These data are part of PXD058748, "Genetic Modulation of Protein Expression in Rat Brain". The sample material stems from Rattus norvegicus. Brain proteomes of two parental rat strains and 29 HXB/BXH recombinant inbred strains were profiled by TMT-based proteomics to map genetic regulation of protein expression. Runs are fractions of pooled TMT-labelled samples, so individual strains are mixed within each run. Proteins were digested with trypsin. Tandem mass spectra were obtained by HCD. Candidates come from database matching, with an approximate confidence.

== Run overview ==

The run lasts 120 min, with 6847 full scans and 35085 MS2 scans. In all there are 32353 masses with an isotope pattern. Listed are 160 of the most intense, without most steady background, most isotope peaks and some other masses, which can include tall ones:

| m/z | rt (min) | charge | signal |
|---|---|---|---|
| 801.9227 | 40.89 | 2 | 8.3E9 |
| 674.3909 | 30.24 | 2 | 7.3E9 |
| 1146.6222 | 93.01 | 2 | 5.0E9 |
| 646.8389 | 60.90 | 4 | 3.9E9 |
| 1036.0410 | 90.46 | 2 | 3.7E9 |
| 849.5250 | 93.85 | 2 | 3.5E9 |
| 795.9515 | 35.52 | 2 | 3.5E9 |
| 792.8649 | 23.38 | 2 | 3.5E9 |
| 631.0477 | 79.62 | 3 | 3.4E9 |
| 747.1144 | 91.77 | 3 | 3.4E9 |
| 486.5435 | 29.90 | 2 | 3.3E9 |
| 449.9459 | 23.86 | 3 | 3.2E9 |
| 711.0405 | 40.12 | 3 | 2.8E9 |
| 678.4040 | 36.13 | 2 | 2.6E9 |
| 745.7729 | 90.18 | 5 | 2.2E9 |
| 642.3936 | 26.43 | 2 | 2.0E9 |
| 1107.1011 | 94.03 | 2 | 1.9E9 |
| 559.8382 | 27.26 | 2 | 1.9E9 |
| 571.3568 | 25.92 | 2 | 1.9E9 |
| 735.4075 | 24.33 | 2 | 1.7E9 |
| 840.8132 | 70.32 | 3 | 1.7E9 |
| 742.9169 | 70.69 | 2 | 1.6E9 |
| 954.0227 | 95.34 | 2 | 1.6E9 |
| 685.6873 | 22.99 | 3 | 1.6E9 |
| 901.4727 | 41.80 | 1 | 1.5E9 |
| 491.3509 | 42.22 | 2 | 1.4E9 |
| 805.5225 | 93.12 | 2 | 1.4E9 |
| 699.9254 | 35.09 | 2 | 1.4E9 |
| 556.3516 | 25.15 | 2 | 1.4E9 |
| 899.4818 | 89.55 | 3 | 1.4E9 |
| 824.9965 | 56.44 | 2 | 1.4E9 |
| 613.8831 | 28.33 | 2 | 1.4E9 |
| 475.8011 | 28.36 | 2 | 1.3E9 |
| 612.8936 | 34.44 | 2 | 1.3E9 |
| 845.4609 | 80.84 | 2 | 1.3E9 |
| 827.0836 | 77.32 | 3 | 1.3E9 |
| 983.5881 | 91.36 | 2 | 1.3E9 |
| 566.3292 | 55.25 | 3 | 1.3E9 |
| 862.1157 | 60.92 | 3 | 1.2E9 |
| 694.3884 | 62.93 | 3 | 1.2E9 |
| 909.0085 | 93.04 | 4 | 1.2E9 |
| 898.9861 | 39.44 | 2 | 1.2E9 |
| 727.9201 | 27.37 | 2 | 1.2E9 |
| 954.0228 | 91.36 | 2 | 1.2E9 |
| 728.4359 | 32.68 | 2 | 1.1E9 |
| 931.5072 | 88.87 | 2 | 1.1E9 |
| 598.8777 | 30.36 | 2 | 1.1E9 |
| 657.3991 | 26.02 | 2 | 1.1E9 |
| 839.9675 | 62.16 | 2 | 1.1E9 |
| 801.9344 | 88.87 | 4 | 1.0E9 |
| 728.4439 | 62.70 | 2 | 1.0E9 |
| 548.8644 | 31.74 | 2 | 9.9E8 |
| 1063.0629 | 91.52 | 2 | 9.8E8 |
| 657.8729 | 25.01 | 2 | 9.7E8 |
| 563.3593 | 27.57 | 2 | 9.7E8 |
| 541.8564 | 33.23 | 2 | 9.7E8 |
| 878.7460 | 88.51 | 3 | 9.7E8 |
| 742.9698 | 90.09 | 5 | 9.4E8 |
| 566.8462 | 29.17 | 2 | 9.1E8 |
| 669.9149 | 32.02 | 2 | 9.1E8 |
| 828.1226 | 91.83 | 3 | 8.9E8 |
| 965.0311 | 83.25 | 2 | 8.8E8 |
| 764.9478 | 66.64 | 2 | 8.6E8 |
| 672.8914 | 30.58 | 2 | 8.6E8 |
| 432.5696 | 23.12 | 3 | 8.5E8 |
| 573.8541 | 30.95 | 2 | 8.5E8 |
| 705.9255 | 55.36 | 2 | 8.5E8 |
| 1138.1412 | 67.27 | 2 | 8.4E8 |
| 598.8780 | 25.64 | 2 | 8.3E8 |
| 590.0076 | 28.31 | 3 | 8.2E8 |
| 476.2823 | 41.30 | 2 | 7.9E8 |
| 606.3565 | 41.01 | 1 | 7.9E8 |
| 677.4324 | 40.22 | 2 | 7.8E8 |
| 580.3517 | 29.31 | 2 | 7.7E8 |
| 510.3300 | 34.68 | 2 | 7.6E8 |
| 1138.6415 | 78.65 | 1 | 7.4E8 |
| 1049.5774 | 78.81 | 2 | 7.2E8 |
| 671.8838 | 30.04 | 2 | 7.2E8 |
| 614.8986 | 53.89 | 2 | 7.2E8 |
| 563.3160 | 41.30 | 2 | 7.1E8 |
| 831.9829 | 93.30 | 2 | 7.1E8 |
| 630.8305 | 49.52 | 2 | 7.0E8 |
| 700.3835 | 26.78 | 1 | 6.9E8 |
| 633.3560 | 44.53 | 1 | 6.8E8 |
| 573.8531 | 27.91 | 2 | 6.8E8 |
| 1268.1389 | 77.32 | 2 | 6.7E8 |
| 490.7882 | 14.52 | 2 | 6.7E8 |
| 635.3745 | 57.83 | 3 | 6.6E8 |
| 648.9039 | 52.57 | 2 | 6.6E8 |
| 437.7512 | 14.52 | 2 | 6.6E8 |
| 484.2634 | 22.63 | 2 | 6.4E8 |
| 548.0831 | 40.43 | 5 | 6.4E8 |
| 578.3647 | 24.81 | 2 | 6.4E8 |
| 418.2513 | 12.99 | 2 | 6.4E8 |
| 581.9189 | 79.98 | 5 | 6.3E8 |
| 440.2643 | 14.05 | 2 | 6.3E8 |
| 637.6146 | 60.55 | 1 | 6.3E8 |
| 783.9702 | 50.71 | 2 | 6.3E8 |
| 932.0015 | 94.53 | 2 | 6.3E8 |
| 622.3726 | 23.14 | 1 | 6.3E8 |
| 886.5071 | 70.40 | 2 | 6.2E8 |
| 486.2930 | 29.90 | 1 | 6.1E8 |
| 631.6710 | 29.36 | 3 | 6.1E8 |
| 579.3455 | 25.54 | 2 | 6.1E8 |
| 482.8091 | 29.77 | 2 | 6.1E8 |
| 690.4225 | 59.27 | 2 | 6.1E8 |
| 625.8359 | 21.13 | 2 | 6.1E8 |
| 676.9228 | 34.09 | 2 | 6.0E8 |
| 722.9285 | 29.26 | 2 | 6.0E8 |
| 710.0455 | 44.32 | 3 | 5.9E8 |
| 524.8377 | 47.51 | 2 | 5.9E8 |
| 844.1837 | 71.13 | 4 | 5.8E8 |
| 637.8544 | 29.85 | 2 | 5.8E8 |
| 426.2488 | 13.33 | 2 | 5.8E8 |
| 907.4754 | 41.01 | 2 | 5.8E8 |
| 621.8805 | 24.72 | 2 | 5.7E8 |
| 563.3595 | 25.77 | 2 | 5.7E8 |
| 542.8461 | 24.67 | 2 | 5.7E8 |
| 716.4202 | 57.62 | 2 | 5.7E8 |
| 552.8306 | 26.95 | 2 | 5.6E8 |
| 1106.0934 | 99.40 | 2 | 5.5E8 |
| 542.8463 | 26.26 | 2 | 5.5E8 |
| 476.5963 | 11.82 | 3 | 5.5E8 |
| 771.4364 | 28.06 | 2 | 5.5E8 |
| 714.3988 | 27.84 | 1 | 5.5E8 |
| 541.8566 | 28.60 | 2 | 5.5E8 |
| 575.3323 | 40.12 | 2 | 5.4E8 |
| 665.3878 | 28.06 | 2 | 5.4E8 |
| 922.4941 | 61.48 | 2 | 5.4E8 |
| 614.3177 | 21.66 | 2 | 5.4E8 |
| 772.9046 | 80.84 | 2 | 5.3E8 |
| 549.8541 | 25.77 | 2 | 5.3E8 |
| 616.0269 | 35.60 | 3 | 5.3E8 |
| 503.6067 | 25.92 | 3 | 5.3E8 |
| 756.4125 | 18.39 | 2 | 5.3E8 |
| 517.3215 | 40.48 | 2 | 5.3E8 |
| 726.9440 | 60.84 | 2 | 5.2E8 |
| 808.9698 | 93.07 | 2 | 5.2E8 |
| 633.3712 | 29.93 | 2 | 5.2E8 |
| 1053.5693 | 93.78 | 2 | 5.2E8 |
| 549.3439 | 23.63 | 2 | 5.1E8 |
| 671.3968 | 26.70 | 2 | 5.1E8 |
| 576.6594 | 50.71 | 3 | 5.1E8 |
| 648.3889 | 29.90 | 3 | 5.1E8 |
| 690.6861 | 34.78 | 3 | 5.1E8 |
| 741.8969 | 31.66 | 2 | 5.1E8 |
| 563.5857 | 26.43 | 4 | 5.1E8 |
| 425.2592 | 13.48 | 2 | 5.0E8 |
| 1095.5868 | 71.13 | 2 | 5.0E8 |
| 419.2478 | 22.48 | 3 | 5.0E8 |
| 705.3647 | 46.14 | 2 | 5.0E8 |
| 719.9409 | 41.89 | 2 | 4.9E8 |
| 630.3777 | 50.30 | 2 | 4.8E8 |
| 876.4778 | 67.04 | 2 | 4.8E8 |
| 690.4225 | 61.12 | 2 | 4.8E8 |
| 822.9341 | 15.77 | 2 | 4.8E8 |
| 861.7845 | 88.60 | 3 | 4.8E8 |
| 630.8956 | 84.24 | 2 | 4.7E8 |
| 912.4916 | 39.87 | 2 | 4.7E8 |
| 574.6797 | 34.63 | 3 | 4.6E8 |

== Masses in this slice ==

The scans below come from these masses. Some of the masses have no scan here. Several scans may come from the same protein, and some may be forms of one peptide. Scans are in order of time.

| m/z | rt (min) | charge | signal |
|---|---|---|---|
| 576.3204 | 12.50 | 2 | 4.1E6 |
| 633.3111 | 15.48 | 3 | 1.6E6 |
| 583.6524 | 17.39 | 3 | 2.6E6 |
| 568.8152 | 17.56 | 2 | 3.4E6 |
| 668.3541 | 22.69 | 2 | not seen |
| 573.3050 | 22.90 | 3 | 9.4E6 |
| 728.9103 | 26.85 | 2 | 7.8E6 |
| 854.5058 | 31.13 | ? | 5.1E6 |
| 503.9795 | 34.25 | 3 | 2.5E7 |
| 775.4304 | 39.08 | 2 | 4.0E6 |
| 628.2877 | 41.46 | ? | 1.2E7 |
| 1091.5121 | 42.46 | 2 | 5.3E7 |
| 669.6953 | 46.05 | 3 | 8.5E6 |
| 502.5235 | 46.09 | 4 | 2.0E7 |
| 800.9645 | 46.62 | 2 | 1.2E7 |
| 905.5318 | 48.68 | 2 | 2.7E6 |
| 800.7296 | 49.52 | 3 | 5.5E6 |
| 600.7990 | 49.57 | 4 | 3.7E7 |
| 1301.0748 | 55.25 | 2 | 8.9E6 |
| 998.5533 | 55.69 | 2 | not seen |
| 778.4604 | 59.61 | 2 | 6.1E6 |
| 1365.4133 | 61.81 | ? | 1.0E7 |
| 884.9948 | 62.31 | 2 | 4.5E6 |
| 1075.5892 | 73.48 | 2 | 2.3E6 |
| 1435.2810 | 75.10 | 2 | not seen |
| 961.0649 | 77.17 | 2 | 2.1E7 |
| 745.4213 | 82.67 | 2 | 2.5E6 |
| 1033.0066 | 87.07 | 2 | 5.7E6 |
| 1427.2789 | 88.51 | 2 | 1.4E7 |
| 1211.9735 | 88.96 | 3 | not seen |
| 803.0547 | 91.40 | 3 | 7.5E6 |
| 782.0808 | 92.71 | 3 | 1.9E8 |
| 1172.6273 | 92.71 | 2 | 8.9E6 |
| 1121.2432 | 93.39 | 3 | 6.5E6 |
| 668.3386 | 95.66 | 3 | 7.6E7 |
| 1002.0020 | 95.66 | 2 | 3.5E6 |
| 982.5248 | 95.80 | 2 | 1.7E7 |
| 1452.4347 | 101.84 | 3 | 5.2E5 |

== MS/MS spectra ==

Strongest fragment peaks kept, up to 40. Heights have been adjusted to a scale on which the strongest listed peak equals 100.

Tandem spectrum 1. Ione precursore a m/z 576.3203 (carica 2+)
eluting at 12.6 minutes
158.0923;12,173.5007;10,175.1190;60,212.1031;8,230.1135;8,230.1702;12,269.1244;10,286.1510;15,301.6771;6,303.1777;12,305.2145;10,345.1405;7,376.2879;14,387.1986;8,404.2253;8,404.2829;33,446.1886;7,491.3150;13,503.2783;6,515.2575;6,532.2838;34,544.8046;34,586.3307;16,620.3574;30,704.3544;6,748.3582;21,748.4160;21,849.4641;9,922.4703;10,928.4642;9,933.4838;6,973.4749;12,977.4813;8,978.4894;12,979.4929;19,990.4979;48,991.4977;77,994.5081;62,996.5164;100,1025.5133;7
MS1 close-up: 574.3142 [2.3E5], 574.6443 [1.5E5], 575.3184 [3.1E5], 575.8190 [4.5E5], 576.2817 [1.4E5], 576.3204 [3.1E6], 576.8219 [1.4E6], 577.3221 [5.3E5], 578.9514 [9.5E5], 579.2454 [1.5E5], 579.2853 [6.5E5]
Identified fragments:
y1	175.12
y2	303.18
y3	404.23
y4	532.28
y6	748.36
b1	404.28
b2	491.32
b3	620.36
b4	748.42
b5	849.46
y1-NH3	158.09
y2-NH3	286.15
y3-NH3	387.20
y4-NH3	515.26
a1	376.29
internal-SEQ	345.14
internal-SEQT	446.19
whole tag	305.21
Peptide: [TMTpro]-VSEQTQR, very strong, 99%

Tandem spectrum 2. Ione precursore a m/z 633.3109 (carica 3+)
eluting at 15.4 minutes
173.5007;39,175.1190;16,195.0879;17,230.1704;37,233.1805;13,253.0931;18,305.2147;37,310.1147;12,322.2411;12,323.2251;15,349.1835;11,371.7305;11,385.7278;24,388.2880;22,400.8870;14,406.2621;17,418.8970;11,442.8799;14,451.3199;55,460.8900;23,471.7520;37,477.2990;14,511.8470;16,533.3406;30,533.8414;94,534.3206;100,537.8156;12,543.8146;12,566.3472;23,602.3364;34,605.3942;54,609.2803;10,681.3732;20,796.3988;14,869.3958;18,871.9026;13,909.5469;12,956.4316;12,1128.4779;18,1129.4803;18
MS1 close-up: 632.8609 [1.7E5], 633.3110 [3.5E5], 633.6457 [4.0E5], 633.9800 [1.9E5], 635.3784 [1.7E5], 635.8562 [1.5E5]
Identified fragments:
y1	451.32
y2	566.35
y3	681.37
y4	796.40
y5	956.43
y7	1128.48
b1	406.26
b2	477.30
b3	534.32
b5(2+)	385.73
b7(2+)	471.75
b9(2+)	609.28
internal-HGD	310.11
whole tag	305.21
y7 isotope	1129.48
Peptide: [TMTpro]-TAGVHGDC[Carbamidomethyl]DDDK[TMTpro], very strong, 99%

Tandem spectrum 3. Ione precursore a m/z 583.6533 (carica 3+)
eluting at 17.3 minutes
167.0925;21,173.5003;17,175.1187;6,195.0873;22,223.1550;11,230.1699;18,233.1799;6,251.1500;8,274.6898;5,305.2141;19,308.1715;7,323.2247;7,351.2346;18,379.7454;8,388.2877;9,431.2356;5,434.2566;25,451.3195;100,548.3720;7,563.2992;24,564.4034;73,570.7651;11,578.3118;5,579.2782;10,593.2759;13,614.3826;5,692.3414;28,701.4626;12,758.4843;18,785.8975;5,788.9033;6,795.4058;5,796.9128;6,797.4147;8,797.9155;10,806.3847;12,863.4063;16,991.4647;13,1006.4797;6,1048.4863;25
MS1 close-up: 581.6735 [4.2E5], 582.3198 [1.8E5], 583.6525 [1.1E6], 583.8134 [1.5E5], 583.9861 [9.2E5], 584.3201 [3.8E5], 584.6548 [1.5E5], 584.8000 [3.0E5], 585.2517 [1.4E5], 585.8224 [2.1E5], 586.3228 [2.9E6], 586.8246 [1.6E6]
Identified fragments:
y1	451.32
y2	564.40
y3	701.46
y3(2+)	351.23
y4	758.48
y4(2+)	379.75
b1	434.26
b2	563.30
b3	692.34
b4	806.38
b5	863.41
b6	991.46
b7	1048.49
b8(2+)	593.28
internal-GH-CO	167.09
internal-GH	195.09
internal-HL-CO	223.16
internal-HL	251.15
internal-GHL	308.17
whole tag	305.21
Peptide: [TMTpro]-EEENGQGHLK[TMTpro], very strong, 99%

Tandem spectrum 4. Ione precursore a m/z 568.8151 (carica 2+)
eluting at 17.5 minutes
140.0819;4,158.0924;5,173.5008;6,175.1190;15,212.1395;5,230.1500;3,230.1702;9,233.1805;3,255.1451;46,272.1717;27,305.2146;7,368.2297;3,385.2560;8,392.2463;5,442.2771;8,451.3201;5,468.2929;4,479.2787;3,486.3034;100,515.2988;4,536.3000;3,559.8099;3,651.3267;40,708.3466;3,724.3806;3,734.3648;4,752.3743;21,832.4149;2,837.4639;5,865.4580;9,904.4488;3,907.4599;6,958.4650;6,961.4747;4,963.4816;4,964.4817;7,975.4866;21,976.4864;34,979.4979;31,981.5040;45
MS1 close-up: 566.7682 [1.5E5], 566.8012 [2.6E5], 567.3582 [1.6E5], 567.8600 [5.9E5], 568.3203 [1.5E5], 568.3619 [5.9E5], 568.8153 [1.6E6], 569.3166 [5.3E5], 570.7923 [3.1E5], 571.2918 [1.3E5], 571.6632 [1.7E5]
Identified fragments:
y1	175.12
y2	272.17
y3	385.26
y4	486.30
b1	392.25
b2	479.28
b3	536.30
b4	651.33
b5	752.37
b6	865.46
y1-NH3	158.09
y2-NH3	255.15
y3-NH3	368.23
y4-H2O	468.29
b5-H2O	734.36
a5	724.38
a6	837.46
precursor-H2O(2+)	559.81
whole tag	305.21
Peptide: [TMTpro]-SSGDTLPR, very strong, 99%

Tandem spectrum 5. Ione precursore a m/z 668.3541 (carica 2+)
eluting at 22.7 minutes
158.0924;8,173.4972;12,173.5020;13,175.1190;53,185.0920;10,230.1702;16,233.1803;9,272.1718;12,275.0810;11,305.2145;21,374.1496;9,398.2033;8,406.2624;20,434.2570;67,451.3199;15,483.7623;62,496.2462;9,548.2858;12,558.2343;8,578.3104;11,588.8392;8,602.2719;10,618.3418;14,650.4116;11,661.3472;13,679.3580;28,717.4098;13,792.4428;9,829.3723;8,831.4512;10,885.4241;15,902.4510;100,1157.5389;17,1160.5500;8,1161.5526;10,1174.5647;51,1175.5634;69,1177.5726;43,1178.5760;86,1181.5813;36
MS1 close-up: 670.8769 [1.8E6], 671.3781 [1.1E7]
Identified fragments:
y1	175.12
y8	902.45
b1	434.26
b3	618.34
b4	717.41
b5	831.45
y1-NH3	158.09
y5-NH3	602.27
y8-NH3	885.42
a1	406.26
internal-VNC[Carbamidomethyl]	374.15
internal-PSVN	398.20
internal-PSVNC[Carbamidomethyl]	558.23
whole tag	305.21
Peptide: [TMTpro]-EPSVNC[Carbamidomethyl]VAR, very strong, 99%

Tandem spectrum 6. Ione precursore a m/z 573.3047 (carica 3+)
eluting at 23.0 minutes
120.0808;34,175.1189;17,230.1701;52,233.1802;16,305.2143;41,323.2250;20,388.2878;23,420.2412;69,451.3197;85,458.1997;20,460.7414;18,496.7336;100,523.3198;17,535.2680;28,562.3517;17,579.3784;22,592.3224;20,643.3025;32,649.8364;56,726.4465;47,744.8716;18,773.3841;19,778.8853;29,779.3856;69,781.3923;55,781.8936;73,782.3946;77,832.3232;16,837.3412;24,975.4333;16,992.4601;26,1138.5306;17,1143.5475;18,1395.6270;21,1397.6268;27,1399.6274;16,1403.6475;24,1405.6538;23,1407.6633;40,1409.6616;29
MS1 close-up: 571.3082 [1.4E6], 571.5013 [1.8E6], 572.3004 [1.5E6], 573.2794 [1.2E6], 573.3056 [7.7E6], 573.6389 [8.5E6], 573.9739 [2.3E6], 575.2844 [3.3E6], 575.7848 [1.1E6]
Identified fragments:
y1	451.32
y2	579.38
y3	726.45
y7(2+)	592.32
y8(2+)	649.84
b1	420.24
b2	535.27
b6	992.46
b6(2+)	496.73
y2-NH3	562.35
b6-NH3	975.43
internal-DRGE	458.20
imm. F	120.08
whole tag	305.21
Peptide: [TMTpro]-DDRGEDFQK[TMTpro], very strong, 99%

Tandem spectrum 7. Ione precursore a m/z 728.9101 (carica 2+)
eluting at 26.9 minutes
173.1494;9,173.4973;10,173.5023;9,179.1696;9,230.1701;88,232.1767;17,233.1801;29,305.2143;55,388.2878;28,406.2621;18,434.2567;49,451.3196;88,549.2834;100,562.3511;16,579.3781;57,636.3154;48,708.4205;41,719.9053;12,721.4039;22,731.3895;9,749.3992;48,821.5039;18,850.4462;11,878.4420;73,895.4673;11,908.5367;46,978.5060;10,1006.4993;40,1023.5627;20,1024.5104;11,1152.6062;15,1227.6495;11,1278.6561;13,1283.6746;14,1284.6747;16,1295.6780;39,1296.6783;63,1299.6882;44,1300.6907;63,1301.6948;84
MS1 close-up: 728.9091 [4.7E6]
Identified fragments:
y1	451.32
y2	579.38
y3	708.42
y4	821.50
y5	908.54
y6	1023.56
b1	434.26
b2	549.28
b3	636.32
b4	749.40
b5	878.44
b6	1006.50
y2-NH3	562.35
b4-H2O	731.39
a1	406.26
a4	721.40
a5	850.45
a6	978.51
precursor-H2O(2+)	719.91
whole tag	305.21
Peptide: [TMTpro]-EDSLEQK[TMTpro], very strong, 99%

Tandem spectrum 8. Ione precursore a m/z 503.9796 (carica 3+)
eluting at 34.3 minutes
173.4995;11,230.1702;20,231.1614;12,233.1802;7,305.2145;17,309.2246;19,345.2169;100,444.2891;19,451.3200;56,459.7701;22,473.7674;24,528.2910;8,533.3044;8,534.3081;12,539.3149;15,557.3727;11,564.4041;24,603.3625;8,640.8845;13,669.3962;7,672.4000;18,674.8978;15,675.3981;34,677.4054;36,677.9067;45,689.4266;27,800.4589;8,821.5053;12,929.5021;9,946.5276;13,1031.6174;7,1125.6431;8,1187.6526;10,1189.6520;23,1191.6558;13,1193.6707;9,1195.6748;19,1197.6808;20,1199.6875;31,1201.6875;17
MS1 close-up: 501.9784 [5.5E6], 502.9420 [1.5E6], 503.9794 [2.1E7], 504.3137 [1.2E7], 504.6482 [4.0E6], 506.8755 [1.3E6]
Identified fragments:
y1	451.32
y2	564.40
y4	821.51
b1(2+)	231.16
b3	689.43
b3(2+)	345.22
b5	946.53
b5(2+)	473.77
b3-NH3	672.40
b4-NH3	800.46
b5-NH3	929.50
whole tag	305.21
Peptide: [TMTpro]-RVEQEIK[TMTpro], strong, 95%

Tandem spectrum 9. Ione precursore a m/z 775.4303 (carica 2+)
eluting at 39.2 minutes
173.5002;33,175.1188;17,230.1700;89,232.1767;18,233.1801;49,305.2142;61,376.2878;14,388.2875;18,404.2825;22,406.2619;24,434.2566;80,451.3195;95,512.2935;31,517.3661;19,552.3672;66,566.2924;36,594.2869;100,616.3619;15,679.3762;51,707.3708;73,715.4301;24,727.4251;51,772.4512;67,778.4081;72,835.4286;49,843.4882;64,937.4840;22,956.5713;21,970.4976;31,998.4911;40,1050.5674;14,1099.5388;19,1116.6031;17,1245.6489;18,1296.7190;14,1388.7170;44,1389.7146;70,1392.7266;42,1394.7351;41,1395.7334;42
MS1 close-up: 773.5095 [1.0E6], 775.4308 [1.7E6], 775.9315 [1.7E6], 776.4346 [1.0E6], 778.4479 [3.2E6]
Identified fragments:
y1	451.32
y2	552.37
y3	715.43
y4	772.45
y5	843.49
y6	956.57
y7	1116.60
b1	434.26
b2	594.29
b3	707.37
b4	778.41
b5	835.43
b6	998.49
b7	1099.54
a1	406.26
a2	566.29
a3	679.38
a6	970.50
whole tag	305.21
Peptide: [TMTpro]-EC[Carbamidomethyl]IAGYTK[TMTpro], very strong, 99%

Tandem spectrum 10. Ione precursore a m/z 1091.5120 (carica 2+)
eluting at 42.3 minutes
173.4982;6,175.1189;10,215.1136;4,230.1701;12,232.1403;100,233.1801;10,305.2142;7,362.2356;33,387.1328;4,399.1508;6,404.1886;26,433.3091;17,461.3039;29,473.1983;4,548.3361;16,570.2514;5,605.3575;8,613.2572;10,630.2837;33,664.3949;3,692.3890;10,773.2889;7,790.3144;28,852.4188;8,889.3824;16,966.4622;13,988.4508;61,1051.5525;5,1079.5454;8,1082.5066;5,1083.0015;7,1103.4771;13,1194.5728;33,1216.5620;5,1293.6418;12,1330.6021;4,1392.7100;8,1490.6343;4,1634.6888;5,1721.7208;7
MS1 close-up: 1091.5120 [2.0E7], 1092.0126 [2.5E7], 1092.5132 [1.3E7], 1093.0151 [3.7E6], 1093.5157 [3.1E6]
Identified fragments:
y1	175.12
y2	232.14
y4	404.19
y6	630.28
y7	790.31
y8	889.38
y9	988.45
y10	1103.48
y11	1216.56
y12	1330.60
y13	1490.63
y15	1634.69
y16	1721.72
b1	362.24
b2	461.30
b3	548.34
b4	605.36
b5	692.39
b6	852.42
b7	966.46
b8	1079.55
b9	1194.57
b10	1293.64
b11	1392.71
y2-NH3	215.11
y6-NH3	613.26
y7-NH3	773.29
a2	433.31
a5	664.39
a8	1051.55
precursor-H2O(2+)	1082.51
precursor-NH3(2+)	1083.00
internal-C[Carbamidomethyl]PE	387.13
internal-PEGD	399.15
whole tag	305.21
Peptide: [TMTpro]-GVSGSC[Carbamidomethyl]NIDVVC[Carbamidomethyl]PEGDGR, very strong, 99%

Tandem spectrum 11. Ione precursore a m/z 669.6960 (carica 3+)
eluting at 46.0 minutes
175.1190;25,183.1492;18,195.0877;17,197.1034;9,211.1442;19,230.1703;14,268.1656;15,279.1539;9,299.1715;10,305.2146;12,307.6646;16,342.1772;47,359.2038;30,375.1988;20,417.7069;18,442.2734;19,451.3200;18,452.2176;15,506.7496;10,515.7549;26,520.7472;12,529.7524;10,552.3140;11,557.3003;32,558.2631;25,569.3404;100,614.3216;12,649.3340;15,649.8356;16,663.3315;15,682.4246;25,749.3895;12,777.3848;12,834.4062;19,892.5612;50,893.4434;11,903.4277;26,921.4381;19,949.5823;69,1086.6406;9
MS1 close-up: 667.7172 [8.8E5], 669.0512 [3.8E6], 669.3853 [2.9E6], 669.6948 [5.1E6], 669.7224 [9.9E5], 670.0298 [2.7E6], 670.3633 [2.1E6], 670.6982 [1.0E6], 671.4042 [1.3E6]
Identified fragments:
y1	175.12
y3	359.20
y5	569.34
y6	682.42
y8	892.56
y9	949.58
y10	1086.64
b1	442.27
b2	557.30
b2(2+)	279.15
b3	614.32
b3(2+)	307.66
b4	777.38
b5	834.41
b5(2+)	417.71
b6	921.44
b7(2+)	529.75
b8(2+)	558.26
b10(2+)	663.33
y3-NH3	342.18
y5-NH3	552.31
b6-H2O	903.43
b6-H2O(2+)	452.22
b7-H2O(2+)	520.75
a4	749.39
a6	893.44
internal-PL-CO	183.15
internal-HG	195.09
internal-PL	211.14
internal-GPL	268.17
whole tag	305.21
Peptide: [TMTpro]-HDGYGSHGPLLPLPSR, very strong, 99%

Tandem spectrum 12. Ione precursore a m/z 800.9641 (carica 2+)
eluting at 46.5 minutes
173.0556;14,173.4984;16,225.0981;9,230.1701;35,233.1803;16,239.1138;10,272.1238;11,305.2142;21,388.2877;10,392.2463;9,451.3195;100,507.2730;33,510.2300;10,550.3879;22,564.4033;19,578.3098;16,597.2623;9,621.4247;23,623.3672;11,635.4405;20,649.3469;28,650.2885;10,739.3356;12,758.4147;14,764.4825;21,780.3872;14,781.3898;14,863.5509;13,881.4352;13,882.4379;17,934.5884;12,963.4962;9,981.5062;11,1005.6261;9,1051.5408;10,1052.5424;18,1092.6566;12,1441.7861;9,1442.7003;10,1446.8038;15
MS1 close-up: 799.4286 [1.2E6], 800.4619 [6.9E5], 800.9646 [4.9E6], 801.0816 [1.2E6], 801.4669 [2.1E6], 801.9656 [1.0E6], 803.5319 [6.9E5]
Identified fragments:
y1	451.32
y2	550.39
y3	621.42
b1	392.25
b2	507.27
b3	578.31
b4	649.35
b5	780.39
b6	881.44
b8	1051.54
whole tag	305.21
Peptide: [TMTpro]-SDAAMTVAVK[TMTpro], very strong, 99%

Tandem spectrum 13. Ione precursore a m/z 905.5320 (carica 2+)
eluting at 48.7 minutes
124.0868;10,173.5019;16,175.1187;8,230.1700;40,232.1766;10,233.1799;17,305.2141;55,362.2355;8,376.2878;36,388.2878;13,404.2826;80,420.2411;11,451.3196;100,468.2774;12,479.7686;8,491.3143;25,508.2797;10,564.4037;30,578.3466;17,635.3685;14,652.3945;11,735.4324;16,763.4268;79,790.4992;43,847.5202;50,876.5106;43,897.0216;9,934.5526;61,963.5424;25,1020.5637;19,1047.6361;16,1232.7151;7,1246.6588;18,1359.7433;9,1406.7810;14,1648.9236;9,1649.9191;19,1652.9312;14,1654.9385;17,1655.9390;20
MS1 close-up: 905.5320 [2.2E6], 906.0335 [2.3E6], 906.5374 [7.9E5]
Identified fragments:
y1	451.32
y2	564.40
y4	790.50
y5	847.52
y6	934.55
y7	1047.64
y9	1232.72
y11	1406.78
b1	404.28
b2	491.31
b3	578.35
b4	635.37
b5	763.43
b6	876.51
b7	963.54
b8	1020.56
b10	1246.66
b11	1359.74
a1	376.29
a5	735.43
precursor-NH3(2+)	897.02
whole tag	305.21
Peptide: [TMTpro]-VSSGQISGPEIK[TMTpro], very strong, 99%

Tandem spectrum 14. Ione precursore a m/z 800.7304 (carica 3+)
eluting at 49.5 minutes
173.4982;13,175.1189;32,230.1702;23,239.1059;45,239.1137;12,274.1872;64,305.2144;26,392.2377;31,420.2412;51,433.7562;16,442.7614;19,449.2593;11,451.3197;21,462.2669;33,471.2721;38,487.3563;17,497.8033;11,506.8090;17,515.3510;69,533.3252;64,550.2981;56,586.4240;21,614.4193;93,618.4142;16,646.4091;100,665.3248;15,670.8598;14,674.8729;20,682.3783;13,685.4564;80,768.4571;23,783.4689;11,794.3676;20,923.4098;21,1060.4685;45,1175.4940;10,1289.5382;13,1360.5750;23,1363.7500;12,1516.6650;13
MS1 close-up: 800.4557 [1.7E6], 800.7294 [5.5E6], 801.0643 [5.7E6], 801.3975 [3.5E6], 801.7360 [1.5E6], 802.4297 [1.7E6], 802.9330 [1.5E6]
Identified fragments:
y1	175.12
y2	274.19
y4	550.30
y5	665.32
y6	794.37
y7	923.41
y8	1060.47
y9	1175.49
y10	1289.54
y11	1360.58
y13	1516.67
b1	420.24
b2	533.33
b3	646.41
b4	783.47
b4(2+)	392.24
b5(2+)	442.76
b6(2+)	471.27
b10(2+)	670.86
b5-H2O(2+)	433.76
b6-H2O(2+)	462.27
a3	618.41
internal-HT	239.11
whole tag	305.21
Peptide: [TMTpro]-DLIHTGVANDHEEDFEVR, very strong, 99%

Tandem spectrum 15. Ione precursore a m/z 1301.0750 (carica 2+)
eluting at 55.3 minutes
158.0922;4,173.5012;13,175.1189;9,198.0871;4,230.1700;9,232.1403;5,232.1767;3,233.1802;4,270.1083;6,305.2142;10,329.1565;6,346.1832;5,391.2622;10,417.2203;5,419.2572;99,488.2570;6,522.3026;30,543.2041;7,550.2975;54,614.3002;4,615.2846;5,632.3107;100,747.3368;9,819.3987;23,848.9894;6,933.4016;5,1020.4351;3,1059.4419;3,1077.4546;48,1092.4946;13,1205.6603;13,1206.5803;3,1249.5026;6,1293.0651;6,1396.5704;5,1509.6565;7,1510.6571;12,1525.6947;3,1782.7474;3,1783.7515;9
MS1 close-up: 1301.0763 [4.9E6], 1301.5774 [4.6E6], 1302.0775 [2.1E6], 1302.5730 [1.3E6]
Identified fragments:
y1	175.12
y2	232.14
y3	346.18
y4	417.22
y5	488.26
y7	632.31
y8	747.34
y10	933.40
y11	1020.44
y12	1077.45
y14	1249.50
y15	1396.57
y16	1509.66
y19	1782.75
b1	419.26
b2	550.30
b5	819.40
b8	1092.49
y1-NH3	158.09
y3-NH3	329.16
y7-H2O	614.30
y7-NH3	615.28
y12-H2O	1059.44
a1	391.26
a2	522.30
internal-PGD	270.11
internal-PGDSAD	543.20
whole tag	305.21
y16 isotope	1510.66
Peptide: [TMTpro]-NMPGDSADLFGDGSGEDGSAANGR, very strong, 99%

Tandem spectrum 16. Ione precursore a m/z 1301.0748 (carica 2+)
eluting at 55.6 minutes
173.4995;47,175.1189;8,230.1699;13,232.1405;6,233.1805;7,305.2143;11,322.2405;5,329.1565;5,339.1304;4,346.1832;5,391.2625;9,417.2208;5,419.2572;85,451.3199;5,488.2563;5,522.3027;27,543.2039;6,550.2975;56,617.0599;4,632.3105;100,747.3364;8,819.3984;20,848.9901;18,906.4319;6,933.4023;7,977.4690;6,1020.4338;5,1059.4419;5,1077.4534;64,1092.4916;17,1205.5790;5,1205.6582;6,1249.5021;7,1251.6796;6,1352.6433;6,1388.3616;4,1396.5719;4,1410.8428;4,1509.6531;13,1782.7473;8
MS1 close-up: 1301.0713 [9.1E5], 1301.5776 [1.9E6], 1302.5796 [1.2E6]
The same precursor as scan 15 and at about the same time. Recurring here: scan 15's y8, y10, y11, y12, y14, y15, y16 and y19.
Identified fragments:
y1	175.12
y2	232.14
y3	346.18
y4	417.22
y5	488.26
y7	632.31
y8	747.34
y10	933.40
y11	1020.43
y12	1077.45
y14	1249.50
y15	1396.57
y16	1509.65
y19	1782.75
b1	419.26
b2	550.30
b5	819.40
b6	906.43
b7	977.47
b8	1092.49
b9	1205.58
b10	1352.64
y3-NH3	329.16
y12-H2O	1059.44
a1	391.26
a2	522.30
internal-PGDSAD	543.20
whole tag	305.21
Peptide: [TMTpro]-NMPGDSADLFGDGSGEDGSAANGR, very strong, 99%

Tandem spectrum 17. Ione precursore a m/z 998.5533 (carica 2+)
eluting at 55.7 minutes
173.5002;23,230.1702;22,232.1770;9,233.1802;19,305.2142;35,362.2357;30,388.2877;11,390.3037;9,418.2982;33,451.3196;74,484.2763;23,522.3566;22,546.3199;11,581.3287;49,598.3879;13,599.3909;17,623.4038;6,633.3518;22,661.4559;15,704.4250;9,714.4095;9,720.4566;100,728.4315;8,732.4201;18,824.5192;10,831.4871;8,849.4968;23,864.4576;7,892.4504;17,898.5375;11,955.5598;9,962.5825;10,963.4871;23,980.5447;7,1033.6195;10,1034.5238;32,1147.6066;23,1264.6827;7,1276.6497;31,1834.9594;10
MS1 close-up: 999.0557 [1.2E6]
Identified fragments:
y1	451.32
y2	522.36
y3	623.40
y4	720.46
y5	849.50
y6	962.58
y7	1033.62
y9	1264.68
b1	362.24
b3	546.32
b4	633.35
b5	732.42
b6	892.45
b7	963.49
b8	1034.52
b9	1147.61
b10	1276.65
y5-H2O	831.49
b5-H2O	714.41
a5	704.43
a6	864.46
whole tag	305.21
Peptide: [TMTpro]-GPSSVC[Carbamidomethyl]AALEPTAK[TMTpro], very strong, 99%

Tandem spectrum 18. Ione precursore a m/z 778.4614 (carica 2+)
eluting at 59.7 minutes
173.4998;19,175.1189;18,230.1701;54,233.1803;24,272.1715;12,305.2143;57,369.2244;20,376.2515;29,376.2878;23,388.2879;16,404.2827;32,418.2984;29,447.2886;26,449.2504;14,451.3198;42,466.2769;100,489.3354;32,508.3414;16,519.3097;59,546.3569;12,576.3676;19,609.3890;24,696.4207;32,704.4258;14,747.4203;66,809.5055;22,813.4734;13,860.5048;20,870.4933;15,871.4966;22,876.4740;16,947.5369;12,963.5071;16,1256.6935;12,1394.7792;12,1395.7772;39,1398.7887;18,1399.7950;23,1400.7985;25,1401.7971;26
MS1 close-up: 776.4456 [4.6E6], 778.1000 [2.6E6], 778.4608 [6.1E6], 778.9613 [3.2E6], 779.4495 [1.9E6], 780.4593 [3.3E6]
Identified fragments:
y1	451.32
y3	609.39
y4	696.42
y5	809.51
b1	404.28
b2	519.31
b4	747.42
b5	860.50
b6	947.54
a1	376.29
whole tag	305.21
Peptide: [TMTpro]-VDIDISGTK[TMTpro], very strong, 98%

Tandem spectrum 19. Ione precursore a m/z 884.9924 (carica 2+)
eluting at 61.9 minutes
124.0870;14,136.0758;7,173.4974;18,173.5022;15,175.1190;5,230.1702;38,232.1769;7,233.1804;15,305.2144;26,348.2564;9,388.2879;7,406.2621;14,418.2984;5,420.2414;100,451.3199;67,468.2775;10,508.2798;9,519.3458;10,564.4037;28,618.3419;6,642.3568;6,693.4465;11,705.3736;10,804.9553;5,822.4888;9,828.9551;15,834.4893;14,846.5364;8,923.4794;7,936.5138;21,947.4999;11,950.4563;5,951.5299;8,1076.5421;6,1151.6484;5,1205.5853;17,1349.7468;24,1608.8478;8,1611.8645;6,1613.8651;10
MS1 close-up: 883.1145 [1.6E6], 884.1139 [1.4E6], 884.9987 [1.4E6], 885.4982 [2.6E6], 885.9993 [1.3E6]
Identified fragments:
y1	451.32
y2	564.40
y3	693.45
y4	822.49
y5	951.53
y7	1151.65
y9	1349.75
b1	420.24
b3	618.34
b4	705.37
b6	947.50
b7	1076.54
b8	1205.59
whole tag	305.21
Peptide: [TMTpro]-DPTSLEEEIK[TMTpro], very strong, 99%

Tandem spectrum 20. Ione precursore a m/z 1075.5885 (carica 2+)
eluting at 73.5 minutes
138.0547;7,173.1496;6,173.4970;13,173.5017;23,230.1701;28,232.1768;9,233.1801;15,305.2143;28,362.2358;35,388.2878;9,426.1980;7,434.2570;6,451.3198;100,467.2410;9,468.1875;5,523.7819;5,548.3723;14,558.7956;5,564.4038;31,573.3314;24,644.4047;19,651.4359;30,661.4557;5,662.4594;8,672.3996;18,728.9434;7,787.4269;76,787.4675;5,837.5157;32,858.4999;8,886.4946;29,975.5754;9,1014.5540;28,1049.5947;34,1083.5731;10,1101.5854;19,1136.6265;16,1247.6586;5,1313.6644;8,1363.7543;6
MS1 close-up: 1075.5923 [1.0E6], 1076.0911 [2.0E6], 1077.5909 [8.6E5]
Identified fragments:
y1	451.32
y2	564.40
y3	651.44
y4	837.52
y6	1049.59
y7	1136.63
y9	1363.75
b1	362.24
b3	573.33
b4	672.40
b5	787.43
b6	886.49
b7	1014.55
b8	1101.59
b10	1313.66
y8-NH3	1247.66
b8-H2O	1083.57
a4	644.40
a6	858.50
internal-PNVD	426.20
whole tag	305.21
Peptide: [TMTpro]-GPNVDVQSPDWSLK[TMTpro], very strong, 99%

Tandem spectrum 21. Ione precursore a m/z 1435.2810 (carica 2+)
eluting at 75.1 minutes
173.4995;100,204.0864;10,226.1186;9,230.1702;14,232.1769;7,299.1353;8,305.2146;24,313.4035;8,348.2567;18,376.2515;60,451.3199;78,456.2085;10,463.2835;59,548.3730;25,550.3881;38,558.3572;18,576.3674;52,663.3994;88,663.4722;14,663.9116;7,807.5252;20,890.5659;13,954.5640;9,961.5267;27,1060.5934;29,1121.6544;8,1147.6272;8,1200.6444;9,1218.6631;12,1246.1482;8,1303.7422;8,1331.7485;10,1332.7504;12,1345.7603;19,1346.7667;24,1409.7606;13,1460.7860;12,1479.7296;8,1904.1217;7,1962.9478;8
Identified fragments:
y1	451.32
y2	550.39
y3	663.47
y5	807.53
y6	954.56
y10	1409.76
b1	376.25
b2	463.28
b3	576.37
b4	663.40
b7	961.53
b8	1060.59
b9	1147.63
b10	1218.66
b11	1331.75
b12	1460.79
y6-CH4SO	890.57
y10-CH4SO	1345.76
b3-H2O	558.36
b10-H2O	1200.64
a1	348.26
a3	548.37
internal-PQ	226.12
internal-PSN	299.14
internal-EPQT	456.21
whole tag	305.21
b11 isotope	1332.75
y10-CH4SO isotope	1346.77
Peptide: [TMTpro]-ASISPSNVSALEPQTEM[Oxidation]GSIVK[TMTpro], very strong, 99%

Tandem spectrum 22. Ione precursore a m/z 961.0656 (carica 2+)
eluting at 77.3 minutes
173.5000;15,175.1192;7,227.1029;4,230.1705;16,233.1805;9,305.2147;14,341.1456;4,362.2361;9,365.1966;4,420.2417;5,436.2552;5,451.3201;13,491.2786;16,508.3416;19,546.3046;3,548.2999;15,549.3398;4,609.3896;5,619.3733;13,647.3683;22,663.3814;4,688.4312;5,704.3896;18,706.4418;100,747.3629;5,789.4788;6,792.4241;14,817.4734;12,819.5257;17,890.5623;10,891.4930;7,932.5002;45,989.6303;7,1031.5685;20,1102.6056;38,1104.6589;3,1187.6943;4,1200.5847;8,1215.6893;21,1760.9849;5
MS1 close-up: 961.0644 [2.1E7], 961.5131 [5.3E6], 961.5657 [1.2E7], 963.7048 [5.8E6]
Identified fragments:
y1	451.32
y2	508.34
y3	609.39
y4	706.44
y5	819.53
y6	890.56
y7	989.63
y8	1104.66
b1	362.24
b2	491.28
b3	548.30
b4	647.37
b5	704.39
b6	817.47
b7	932.50
b8	1031.57
b9	1102.61
b10	1215.69
y4-H2O	688.43
a4	619.37
a6	789.48
a10	1187.69
whole tag	305.21
Peptide: [TMTpro]-GEGVGIDVALPTGK[TMTpro], very strong, 99%

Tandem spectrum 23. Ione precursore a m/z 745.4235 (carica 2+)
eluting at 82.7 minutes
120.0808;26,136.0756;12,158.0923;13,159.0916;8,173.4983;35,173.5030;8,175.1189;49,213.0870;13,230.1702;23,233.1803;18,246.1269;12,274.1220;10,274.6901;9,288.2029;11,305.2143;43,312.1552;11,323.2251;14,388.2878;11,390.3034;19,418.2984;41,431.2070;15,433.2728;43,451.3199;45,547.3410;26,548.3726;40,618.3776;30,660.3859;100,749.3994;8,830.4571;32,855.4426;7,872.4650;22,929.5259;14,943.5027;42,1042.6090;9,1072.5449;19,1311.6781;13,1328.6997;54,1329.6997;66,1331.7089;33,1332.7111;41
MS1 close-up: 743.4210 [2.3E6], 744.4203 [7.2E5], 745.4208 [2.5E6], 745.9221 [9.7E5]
Identified fragments:
y1	175.12
y2	288.20
y5	660.39
y7	872.47
y8	943.50
y9	1072.54
b1	418.30
b2	547.34
b3	618.38
b5	830.46
b6	929.53
b7	1042.61
y1-NH3	158.09
y3-NH3	431.21
y7-NH3	855.44
a1	390.30
internal-PD	213.09
internal-LC[Carbamidomethyl]-CO	246.13
internal-LC[Carbamidomethyl]	274.12
internal-PDV	312.16
whole tag	305.21
Peptide: [TMTpro]-LEAPDVLC[Carbamidomethyl]LR, very strong, 99%

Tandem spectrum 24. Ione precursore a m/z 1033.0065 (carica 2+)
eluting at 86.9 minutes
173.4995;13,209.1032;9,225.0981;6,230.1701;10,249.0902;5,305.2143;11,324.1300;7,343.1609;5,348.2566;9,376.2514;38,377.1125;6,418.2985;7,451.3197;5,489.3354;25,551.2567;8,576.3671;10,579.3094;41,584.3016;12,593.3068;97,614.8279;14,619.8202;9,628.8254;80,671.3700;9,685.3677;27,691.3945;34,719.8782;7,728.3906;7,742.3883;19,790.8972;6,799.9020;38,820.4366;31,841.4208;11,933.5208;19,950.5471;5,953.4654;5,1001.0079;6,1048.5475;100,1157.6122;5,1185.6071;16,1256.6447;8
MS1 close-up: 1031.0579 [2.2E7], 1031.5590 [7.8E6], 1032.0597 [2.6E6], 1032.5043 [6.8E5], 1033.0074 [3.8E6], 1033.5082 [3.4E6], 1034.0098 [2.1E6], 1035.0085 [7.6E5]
Identified fragments:
b1	376.25
b2	489.34
b3	576.37
b4	691.39
b5	820.44
b6	933.52
b7	1048.55
b8	1185.61
b8(2+)	593.31
b9	1256.64
b9(2+)	628.83
b10(2+)	685.37
b11(2+)	742.39
b12(2+)	799.90
y9-CH4SO	953.47
b8-H2O(2+)	584.30
b9-H2O(2+)	619.82
b12-H2O(2+)	790.90
a1	348.26
a8	1157.61
precursor-CH4SO(2+)	1001.01
internal-HA	209.10
internal-M[Oxidation]T	249.09
internal-DHA	324.13
internal-LND	343.16
internal-NDM[Oxidation]	377.11
whole tag	305.21
Peptide: [TMTpro]-AISDELDHALNDM[Oxidation]TSI, very strong, 99%

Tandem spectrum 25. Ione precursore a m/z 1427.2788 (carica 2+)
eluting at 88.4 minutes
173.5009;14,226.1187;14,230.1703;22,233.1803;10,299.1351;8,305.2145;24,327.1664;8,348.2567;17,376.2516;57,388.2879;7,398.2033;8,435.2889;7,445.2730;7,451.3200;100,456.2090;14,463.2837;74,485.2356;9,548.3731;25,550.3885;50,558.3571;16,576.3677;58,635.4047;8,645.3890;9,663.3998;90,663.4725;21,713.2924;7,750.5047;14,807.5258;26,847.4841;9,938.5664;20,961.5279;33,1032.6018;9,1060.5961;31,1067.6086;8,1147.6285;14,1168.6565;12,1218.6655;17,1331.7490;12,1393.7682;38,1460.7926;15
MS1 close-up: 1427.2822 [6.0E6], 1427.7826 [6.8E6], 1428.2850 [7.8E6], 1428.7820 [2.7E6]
Against scan 21, the neutral mass is about 16.00 Da lighter. Shared peaks include scan 21's b9, b10, b11, b12, y1, y2, y3 and y5. Moved by the same mass: that scan's y6 to 938.57, y10 to 1393.77.
Identified fragments:
y1	451.32
y2	550.39
y3	663.47
y4	750.50
y5	807.53
y6	938.57
y7	1067.61
y8	1168.66
y10	1393.77
b1	376.25
b2	463.28
b3	576.37
b4	663.40
b6	847.48
b7	961.53
b8	1060.60
b9	1147.63
b10	1218.67
b11	1331.75
b12	1460.79
b2-H2O	445.27
b3-H2O	558.36
b4-H2O	645.39
a1	348.26
a2	435.29
a3	548.37
a4	635.40
a8	1032.60
internal-PQ	226.12
internal-PSN	299.14
internal-PQT	327.17
internal-PSNV	398.20
internal-EPQT	456.21
internal-PSNVS	485.24
whole tag	305.21
Peptide: [TMTpro]-ASISPSNVSALEPQTEMGSIVK[TMTpro], very strong, 99%

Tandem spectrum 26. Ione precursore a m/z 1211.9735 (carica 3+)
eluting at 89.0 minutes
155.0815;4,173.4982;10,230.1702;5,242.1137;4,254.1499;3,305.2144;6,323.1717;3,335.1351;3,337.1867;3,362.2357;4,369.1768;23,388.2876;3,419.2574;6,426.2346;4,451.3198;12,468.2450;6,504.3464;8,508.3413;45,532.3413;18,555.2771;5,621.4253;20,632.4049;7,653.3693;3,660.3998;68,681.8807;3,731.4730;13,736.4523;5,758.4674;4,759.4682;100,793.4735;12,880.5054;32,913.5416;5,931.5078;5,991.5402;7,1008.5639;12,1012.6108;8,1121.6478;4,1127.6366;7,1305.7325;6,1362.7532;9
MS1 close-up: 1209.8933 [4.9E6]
Identified fragments:
y1	451.32
y2	508.34
y3	621.43
y4	736.45
y5	793.47
y6	880.51
y7	1008.56
y8	1121.65
y10	1305.73
y10(2+)	653.37
y11	1362.75
y11(2+)	681.88
b1	362.24
b2	419.26
b3	532.34
b4	660.40
b5	759.47
b7	913.54
b8	1012.61
b9	1127.64
y7-NH3	991.54
a3	504.35
a4	632.40
a5	731.47
internal-PG	155.08
internal-GPS	242.11
internal-VPG	254.15
internal-PGVD	369.18
internal-PSLQ	426.23
internal-PGVDV	468.25
internal-PGVDVS	555.28
whole tag	305.21
Peptide: [TMTpro]-GGIQVPGVDVSSSLGGGSVEGQGPSLQSGDIGK[TMTpro], very strong, 99%

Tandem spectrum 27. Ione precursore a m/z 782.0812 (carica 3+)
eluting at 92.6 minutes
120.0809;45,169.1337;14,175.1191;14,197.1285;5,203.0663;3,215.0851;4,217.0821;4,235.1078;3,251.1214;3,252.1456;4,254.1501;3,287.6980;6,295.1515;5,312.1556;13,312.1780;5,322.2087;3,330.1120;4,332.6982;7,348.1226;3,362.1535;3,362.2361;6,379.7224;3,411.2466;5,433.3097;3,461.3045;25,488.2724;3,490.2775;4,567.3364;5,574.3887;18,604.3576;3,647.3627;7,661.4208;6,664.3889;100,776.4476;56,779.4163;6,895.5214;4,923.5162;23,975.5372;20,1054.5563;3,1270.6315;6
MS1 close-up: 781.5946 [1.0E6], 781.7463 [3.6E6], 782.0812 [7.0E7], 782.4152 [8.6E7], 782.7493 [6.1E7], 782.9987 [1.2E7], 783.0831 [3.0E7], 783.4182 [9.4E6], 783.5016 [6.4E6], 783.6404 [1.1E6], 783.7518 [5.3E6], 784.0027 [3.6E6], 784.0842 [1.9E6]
Identified fragments:
y1	175.12
y2	312.18
y3	411.25
y5	567.34
y6	664.39
y6(2+)	332.70
y7	779.42
y9	975.54
y9(2+)	488.27
b1	362.24
b2	461.30
b3	574.39
b4	661.42
b5	776.45
b6	923.52
b7	1054.56
b9	1270.63
y2-NH3	295.15
y6-NH3	647.36
a2	433.31
a6	895.52
internal-VP-CO	169.13
internal-VP	197.13
internal-SD	203.07
internal-TD	217.08
internal-PGV	254.15
internal-DVP	312.16
internal-MTD-H2O	330.11
internal-MTD	348.12
internal-PGVVH	490.28
imm. F	120.08
Peptide: [TMTpro]-GVLSDFMTDVPVDPGVVHR, very strong, 99%

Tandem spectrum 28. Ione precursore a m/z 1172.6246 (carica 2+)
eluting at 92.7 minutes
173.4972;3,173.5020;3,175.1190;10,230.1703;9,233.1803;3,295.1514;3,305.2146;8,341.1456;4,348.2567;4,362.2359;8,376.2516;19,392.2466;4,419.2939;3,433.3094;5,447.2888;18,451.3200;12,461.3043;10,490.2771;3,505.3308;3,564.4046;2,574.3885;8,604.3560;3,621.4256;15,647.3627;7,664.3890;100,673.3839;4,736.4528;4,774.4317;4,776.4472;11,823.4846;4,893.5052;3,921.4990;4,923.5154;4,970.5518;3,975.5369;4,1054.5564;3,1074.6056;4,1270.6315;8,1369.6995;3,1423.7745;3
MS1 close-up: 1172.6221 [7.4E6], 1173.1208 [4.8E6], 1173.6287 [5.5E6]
Same neutral mass as scan 27, in a different charge state and at about the same time. Recurring here: that scan's b3, b5, b6, b7, b9, y1, y6 and y9.
Identified fragments:
y1	175.12
y6	664.39
y9	975.54
y10	1074.61
b1	362.24
b2	461.30
b3	574.39
b5	776.45
b6	923.52
b7	1054.56
b9	1270.63
b10	1369.70
y2-NH3	295.15
y6-NH3	647.36
a2	433.31
internal-PGVVH	490.28
whole tag	305.21
Peptide: [TMTpro]-GVLSDFMTDVPVDPGVVHR, strong, 90%

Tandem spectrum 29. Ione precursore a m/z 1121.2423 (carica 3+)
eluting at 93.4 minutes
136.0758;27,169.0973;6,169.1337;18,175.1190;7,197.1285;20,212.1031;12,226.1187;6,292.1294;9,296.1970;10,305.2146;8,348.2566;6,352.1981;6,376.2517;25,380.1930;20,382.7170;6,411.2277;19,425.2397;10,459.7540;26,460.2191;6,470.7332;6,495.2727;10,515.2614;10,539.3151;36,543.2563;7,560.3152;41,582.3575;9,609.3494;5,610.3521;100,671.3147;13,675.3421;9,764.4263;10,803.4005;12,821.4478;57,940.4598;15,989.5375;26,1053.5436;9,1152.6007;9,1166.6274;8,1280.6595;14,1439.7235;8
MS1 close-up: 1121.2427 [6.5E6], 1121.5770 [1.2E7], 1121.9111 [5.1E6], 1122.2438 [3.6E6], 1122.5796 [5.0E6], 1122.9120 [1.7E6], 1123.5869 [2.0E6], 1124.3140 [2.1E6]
Identified fragments:
y1	175.12
y5	560.32
y6	675.34
y7	803.40
y8	940.46
y8(2+)	470.73
y9	1053.54
y10	1166.63
y13	1439.72
b1	376.25
b2	539.32
b3	610.35
b5	764.43
b6	821.45
b8	989.54
b9	1152.60
b10	1280.66
a1	348.26
a3	582.36
internal-AP	169.10
internal-PV-CO	169.13
internal-PV	197.13
internal-PGG	212.10
internal-QP	226.12
internal-YQ	292.13
internal-PVV	296.20
internal-PGGPA	380.19
internal-PVVE	425.24
internal-PAYQ	460.22
internal-PGGPAY	543.26
imm. Y	136.08
whole tag	305.21
Peptide: [TMTpro]-AYAPGGPAYQPVVEAFGTDILHQDGTINR, very strong, 99%

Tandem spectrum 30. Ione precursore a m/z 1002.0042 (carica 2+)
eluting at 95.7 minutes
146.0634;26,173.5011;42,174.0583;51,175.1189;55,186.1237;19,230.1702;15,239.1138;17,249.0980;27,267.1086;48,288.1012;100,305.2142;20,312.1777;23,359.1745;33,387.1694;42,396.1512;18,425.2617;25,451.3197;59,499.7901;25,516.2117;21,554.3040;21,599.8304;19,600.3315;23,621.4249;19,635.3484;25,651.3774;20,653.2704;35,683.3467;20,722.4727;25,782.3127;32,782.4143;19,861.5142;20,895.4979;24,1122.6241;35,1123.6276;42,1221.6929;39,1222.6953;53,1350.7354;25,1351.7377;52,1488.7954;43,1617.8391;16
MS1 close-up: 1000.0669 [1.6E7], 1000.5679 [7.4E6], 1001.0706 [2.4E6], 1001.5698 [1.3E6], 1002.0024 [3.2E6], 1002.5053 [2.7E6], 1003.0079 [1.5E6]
Identified fragments:
y1	175.12
y2	312.18
y3	425.26
y4	554.30
y5	683.35
y6	782.41
y7	895.50
y9	1122.62
y10	1221.69
y11	1350.74
b1	174.06
b2	288.10
b3	387.17
b4	516.21
b5	653.27
b6	782.31
a1	146.06
a3	359.17
internal-EH-CO	239.11
internal-EH-H2O	249.10
internal-EH	267.11
internal-EHE	396.15
y9 isotope	1123.63
y10 isotope	1222.70
Peptide: [Acetyl]-MNVEHEVNLLVEEIHR, very strong, 99%

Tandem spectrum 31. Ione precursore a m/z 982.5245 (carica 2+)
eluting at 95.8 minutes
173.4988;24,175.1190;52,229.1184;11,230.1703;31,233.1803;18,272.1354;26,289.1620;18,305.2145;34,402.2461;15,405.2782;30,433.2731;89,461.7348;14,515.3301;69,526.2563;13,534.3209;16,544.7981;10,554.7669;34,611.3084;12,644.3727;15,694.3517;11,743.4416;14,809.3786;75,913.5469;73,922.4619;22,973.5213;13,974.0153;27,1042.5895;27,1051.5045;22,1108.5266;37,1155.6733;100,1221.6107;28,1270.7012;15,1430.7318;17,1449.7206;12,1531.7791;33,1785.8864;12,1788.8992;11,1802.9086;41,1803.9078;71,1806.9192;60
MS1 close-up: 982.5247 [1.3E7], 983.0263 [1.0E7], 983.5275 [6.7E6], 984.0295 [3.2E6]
Identified fragments:
y1	175.12
y2	289.16
y3	402.25
y4	515.33
y5	644.37
y6	743.44
y8	913.55
y9	1042.59
y10	1155.67
y11	1270.70
y12	1430.73
y13	1531.78
b1	433.27
b2	534.32
b3	694.35
b4	809.38
b5	922.46
b6	1051.50
b7	1108.53
b8	1221.61
b10	1449.72
y2-NH3	272.14
a1	405.28
precursor-H2O(2+)	973.52
precursor-NH3(2+)	974.02
internal-DI	229.12
whole tag	305.21
Peptide: [TMTpro]-QTC[Carbamidomethyl]DIEGLVELLNR, very strong, 99%

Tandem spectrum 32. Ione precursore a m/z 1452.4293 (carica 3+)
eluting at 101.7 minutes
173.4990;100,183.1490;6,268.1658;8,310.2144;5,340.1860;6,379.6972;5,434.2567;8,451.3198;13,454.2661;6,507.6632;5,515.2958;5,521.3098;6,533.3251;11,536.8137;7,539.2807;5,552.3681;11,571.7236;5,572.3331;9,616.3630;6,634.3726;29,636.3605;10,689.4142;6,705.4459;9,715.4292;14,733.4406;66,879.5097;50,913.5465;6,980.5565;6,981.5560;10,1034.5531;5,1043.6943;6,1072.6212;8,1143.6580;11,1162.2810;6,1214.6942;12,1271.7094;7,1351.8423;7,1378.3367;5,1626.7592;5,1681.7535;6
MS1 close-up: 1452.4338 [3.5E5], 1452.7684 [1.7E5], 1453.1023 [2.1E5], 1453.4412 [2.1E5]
Identified fragments:
y1	451.32
y2	552.37
y5	879.51
y6	980.56
b1	434.26
b2	533.33
b3	634.37
b4	733.44
b7	1072.62
b8	1143.66
b9	1214.69
b10	1271.71
b3-H2O	616.36
b4-H2O	715.43
a4	705.45
internal-GPL	268.17
internal-VPL	310.21
internal-PLE	340.19
internal-PLEAAG	539.28
Peptide: [TMTpro]-EVTVPLEAAGPLVSDMTAILETEM[Oxidation]TLGGGTATPTETK[TMTpro], weak, 45%; or [TMTpro]-EVTVPLEAAGPLVSDM[Oxidation]TAILETEMTLGGGTATPTETK[TMTpro], weak, 40%
Positional isomers that this scan does not fully resolve.

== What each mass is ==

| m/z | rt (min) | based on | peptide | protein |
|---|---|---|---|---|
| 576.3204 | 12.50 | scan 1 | [TMTpro]-VSEQTQR | Hip1 |
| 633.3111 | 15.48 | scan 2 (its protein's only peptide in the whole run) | [TMTpro]-TAGVHGDC[Carbamidomethyl]DDDK[TMTpro] | Zfpl1 (rests on one peptide) |
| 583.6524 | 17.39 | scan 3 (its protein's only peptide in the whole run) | [TMTpro]-EEENGQGHLK[TMTpro] | Phax (rests on one peptide) |
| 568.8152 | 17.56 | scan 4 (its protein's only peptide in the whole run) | [TMTpro]-SSGDTLPR | Sestd1 (rests on one peptide) |
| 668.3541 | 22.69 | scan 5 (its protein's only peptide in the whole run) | [TMTpro]-EPSVNC[Carbamidomethyl]VAR | Btbd8 (rests on one peptide) |
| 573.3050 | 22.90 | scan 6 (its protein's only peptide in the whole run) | [TMTpro]-DDRGEDFQK[TMTpro] | R3hdm1 (rests on one peptide) |
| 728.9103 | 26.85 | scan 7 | [TMTpro]-EDSLEQK[TMTpro] | Rtn4 |
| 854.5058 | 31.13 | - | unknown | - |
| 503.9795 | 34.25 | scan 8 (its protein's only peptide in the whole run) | [TMTpro]-RVEQEIK[TMTpro] | Trim33 (rests on one peptide) |
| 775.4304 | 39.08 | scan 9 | [TMTpro]-EC[Carbamidomethyl]IAGYTK[TMTpro] | Creld2 |
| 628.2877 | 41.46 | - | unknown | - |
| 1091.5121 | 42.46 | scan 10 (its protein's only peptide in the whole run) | [TMTpro]-GVSGSC[Carbamidomethyl]NIDVVC[Carbamidomethyl]PEGDGR | Protease 1 (P15636) of Achromobacter lyticus, a contaminant (rests on one peptide) |
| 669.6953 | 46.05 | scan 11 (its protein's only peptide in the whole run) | [TMTpro]-HDGYGSHGPLLPLPSR | Hnrnpll (rests on one peptide) |
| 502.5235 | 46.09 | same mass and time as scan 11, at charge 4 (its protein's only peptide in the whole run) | [TMTpro]-HDGYGSHGPLLPLPSR | Hnrnpll (rests on one peptide) |
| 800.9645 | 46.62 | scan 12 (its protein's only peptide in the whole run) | [TMTpro]-SDAAMTVAVK[TMTpro] | Kit (rests on one peptide) |
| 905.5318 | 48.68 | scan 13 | [TMTpro]-VSSGQISGPEIK[TMTpro] | Ahnak |
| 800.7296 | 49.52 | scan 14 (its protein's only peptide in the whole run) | [TMTpro]-DLIHTGVANDHEEDFEVR | Tnpo3 (rests on one peptide) |
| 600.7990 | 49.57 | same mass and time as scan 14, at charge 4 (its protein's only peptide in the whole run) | [TMTpro]-DLIHTGVANDHEEDFEVR | Tnpo3 (rests on one peptide) |
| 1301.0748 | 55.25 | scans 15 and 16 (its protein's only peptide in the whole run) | [TMTpro]-NMPGDSADLFGDGSGEDGSAANGR | Atcay (rests on one peptide) |
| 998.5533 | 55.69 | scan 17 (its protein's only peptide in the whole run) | [TMTpro]-GPSSVC[Carbamidomethyl]AALEPTAK[TMTpro] | Ncoa7 (rests on one peptide) |
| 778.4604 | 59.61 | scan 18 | [TMTpro]-VDIDISGTK[TMTpro] | Ahnak |
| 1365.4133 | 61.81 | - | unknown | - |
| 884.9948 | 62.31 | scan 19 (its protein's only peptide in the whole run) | [TMTpro]-DPTSLEEEIK[TMTpro] | Gpat4 (rests on one peptide) |
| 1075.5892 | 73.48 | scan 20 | [TMTpro]-GPNVDVQSPDWSLK[TMTpro] | Ahnak |
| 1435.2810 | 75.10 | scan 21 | [TMTpro]-ASISPSNVSALEPQTEM[Oxidation]GSIVK[TMTpro] | Rtn4 |
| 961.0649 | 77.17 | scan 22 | [TMTpro]-GEGVGIDVALPTGK[TMTpro] | Ahnak |
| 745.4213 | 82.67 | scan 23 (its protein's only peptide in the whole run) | [TMTpro]-LEAPDVLC[Carbamidomethyl]LR | Rps6kc1 (rests on one peptide) |
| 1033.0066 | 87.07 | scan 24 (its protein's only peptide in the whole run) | [TMTpro]-AISDELDHALNDM[Oxidation]TSI | RCG62531, isoform CRA_d (A6J6J9) (rests on one peptide) |
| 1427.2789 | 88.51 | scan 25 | [TMTpro]-ASISPSNVSALEPQTEMGSIVK[TMTpro] | Rtn4 |
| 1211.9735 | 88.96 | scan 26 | [TMTpro]-GGIQVPGVDVSSSLGGGSVEGQGPSLQSGDIGK[TMTpro] | Ahnak |
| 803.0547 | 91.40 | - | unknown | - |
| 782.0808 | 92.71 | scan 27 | [TMTpro]-GVLSDFMTDVPVDPGVVHR | Tpd52l2 |
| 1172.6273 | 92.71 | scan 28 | [TMTpro]-GVLSDFMTDVPVDPGVVHR | Tpd52l2 |
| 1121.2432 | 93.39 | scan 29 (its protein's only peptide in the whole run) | [TMTpro]-AYAPGGPAYQPVVEAFGTDILHQDGTINR | Coasy (rests on one peptide) |
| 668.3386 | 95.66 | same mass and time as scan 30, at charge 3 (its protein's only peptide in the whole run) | [Acetyl]-MNVEHEVNLLVEEIHR | Abracl (rests on one peptide) |
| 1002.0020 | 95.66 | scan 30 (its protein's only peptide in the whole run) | [Acetyl]-MNVEHEVNLLVEEIHR | Abracl (rests on one peptide) |
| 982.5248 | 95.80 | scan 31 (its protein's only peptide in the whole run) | [TMTpro]-QTC[Carbamidomethyl]DIEGLVELLNR | Rgs14 (rests on one peptide) |
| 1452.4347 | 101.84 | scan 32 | [TMTpro]-EVTVPLEAAGPLVSDMTAILETEM[Oxidation]TLGGGTATPTETK[TMTpro] (site uncertain) | Map4 |

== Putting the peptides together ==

- Scans 7, 21 and 25: 2 peptides of Reticulon-4 (Rtn4, Q9JK11). These scans cover residues 405-411 and 919-940 of its 1163 residues.
- Scans 13, 18, 20, 22 and 26: 5 peptides of AHNAK nucleoprotein (Ahnak, A0ABK0LFP9). These scans cover residues 308-340, 483-496, 806-814, 1135-1148 and 5308-5319 of its 5678 residues.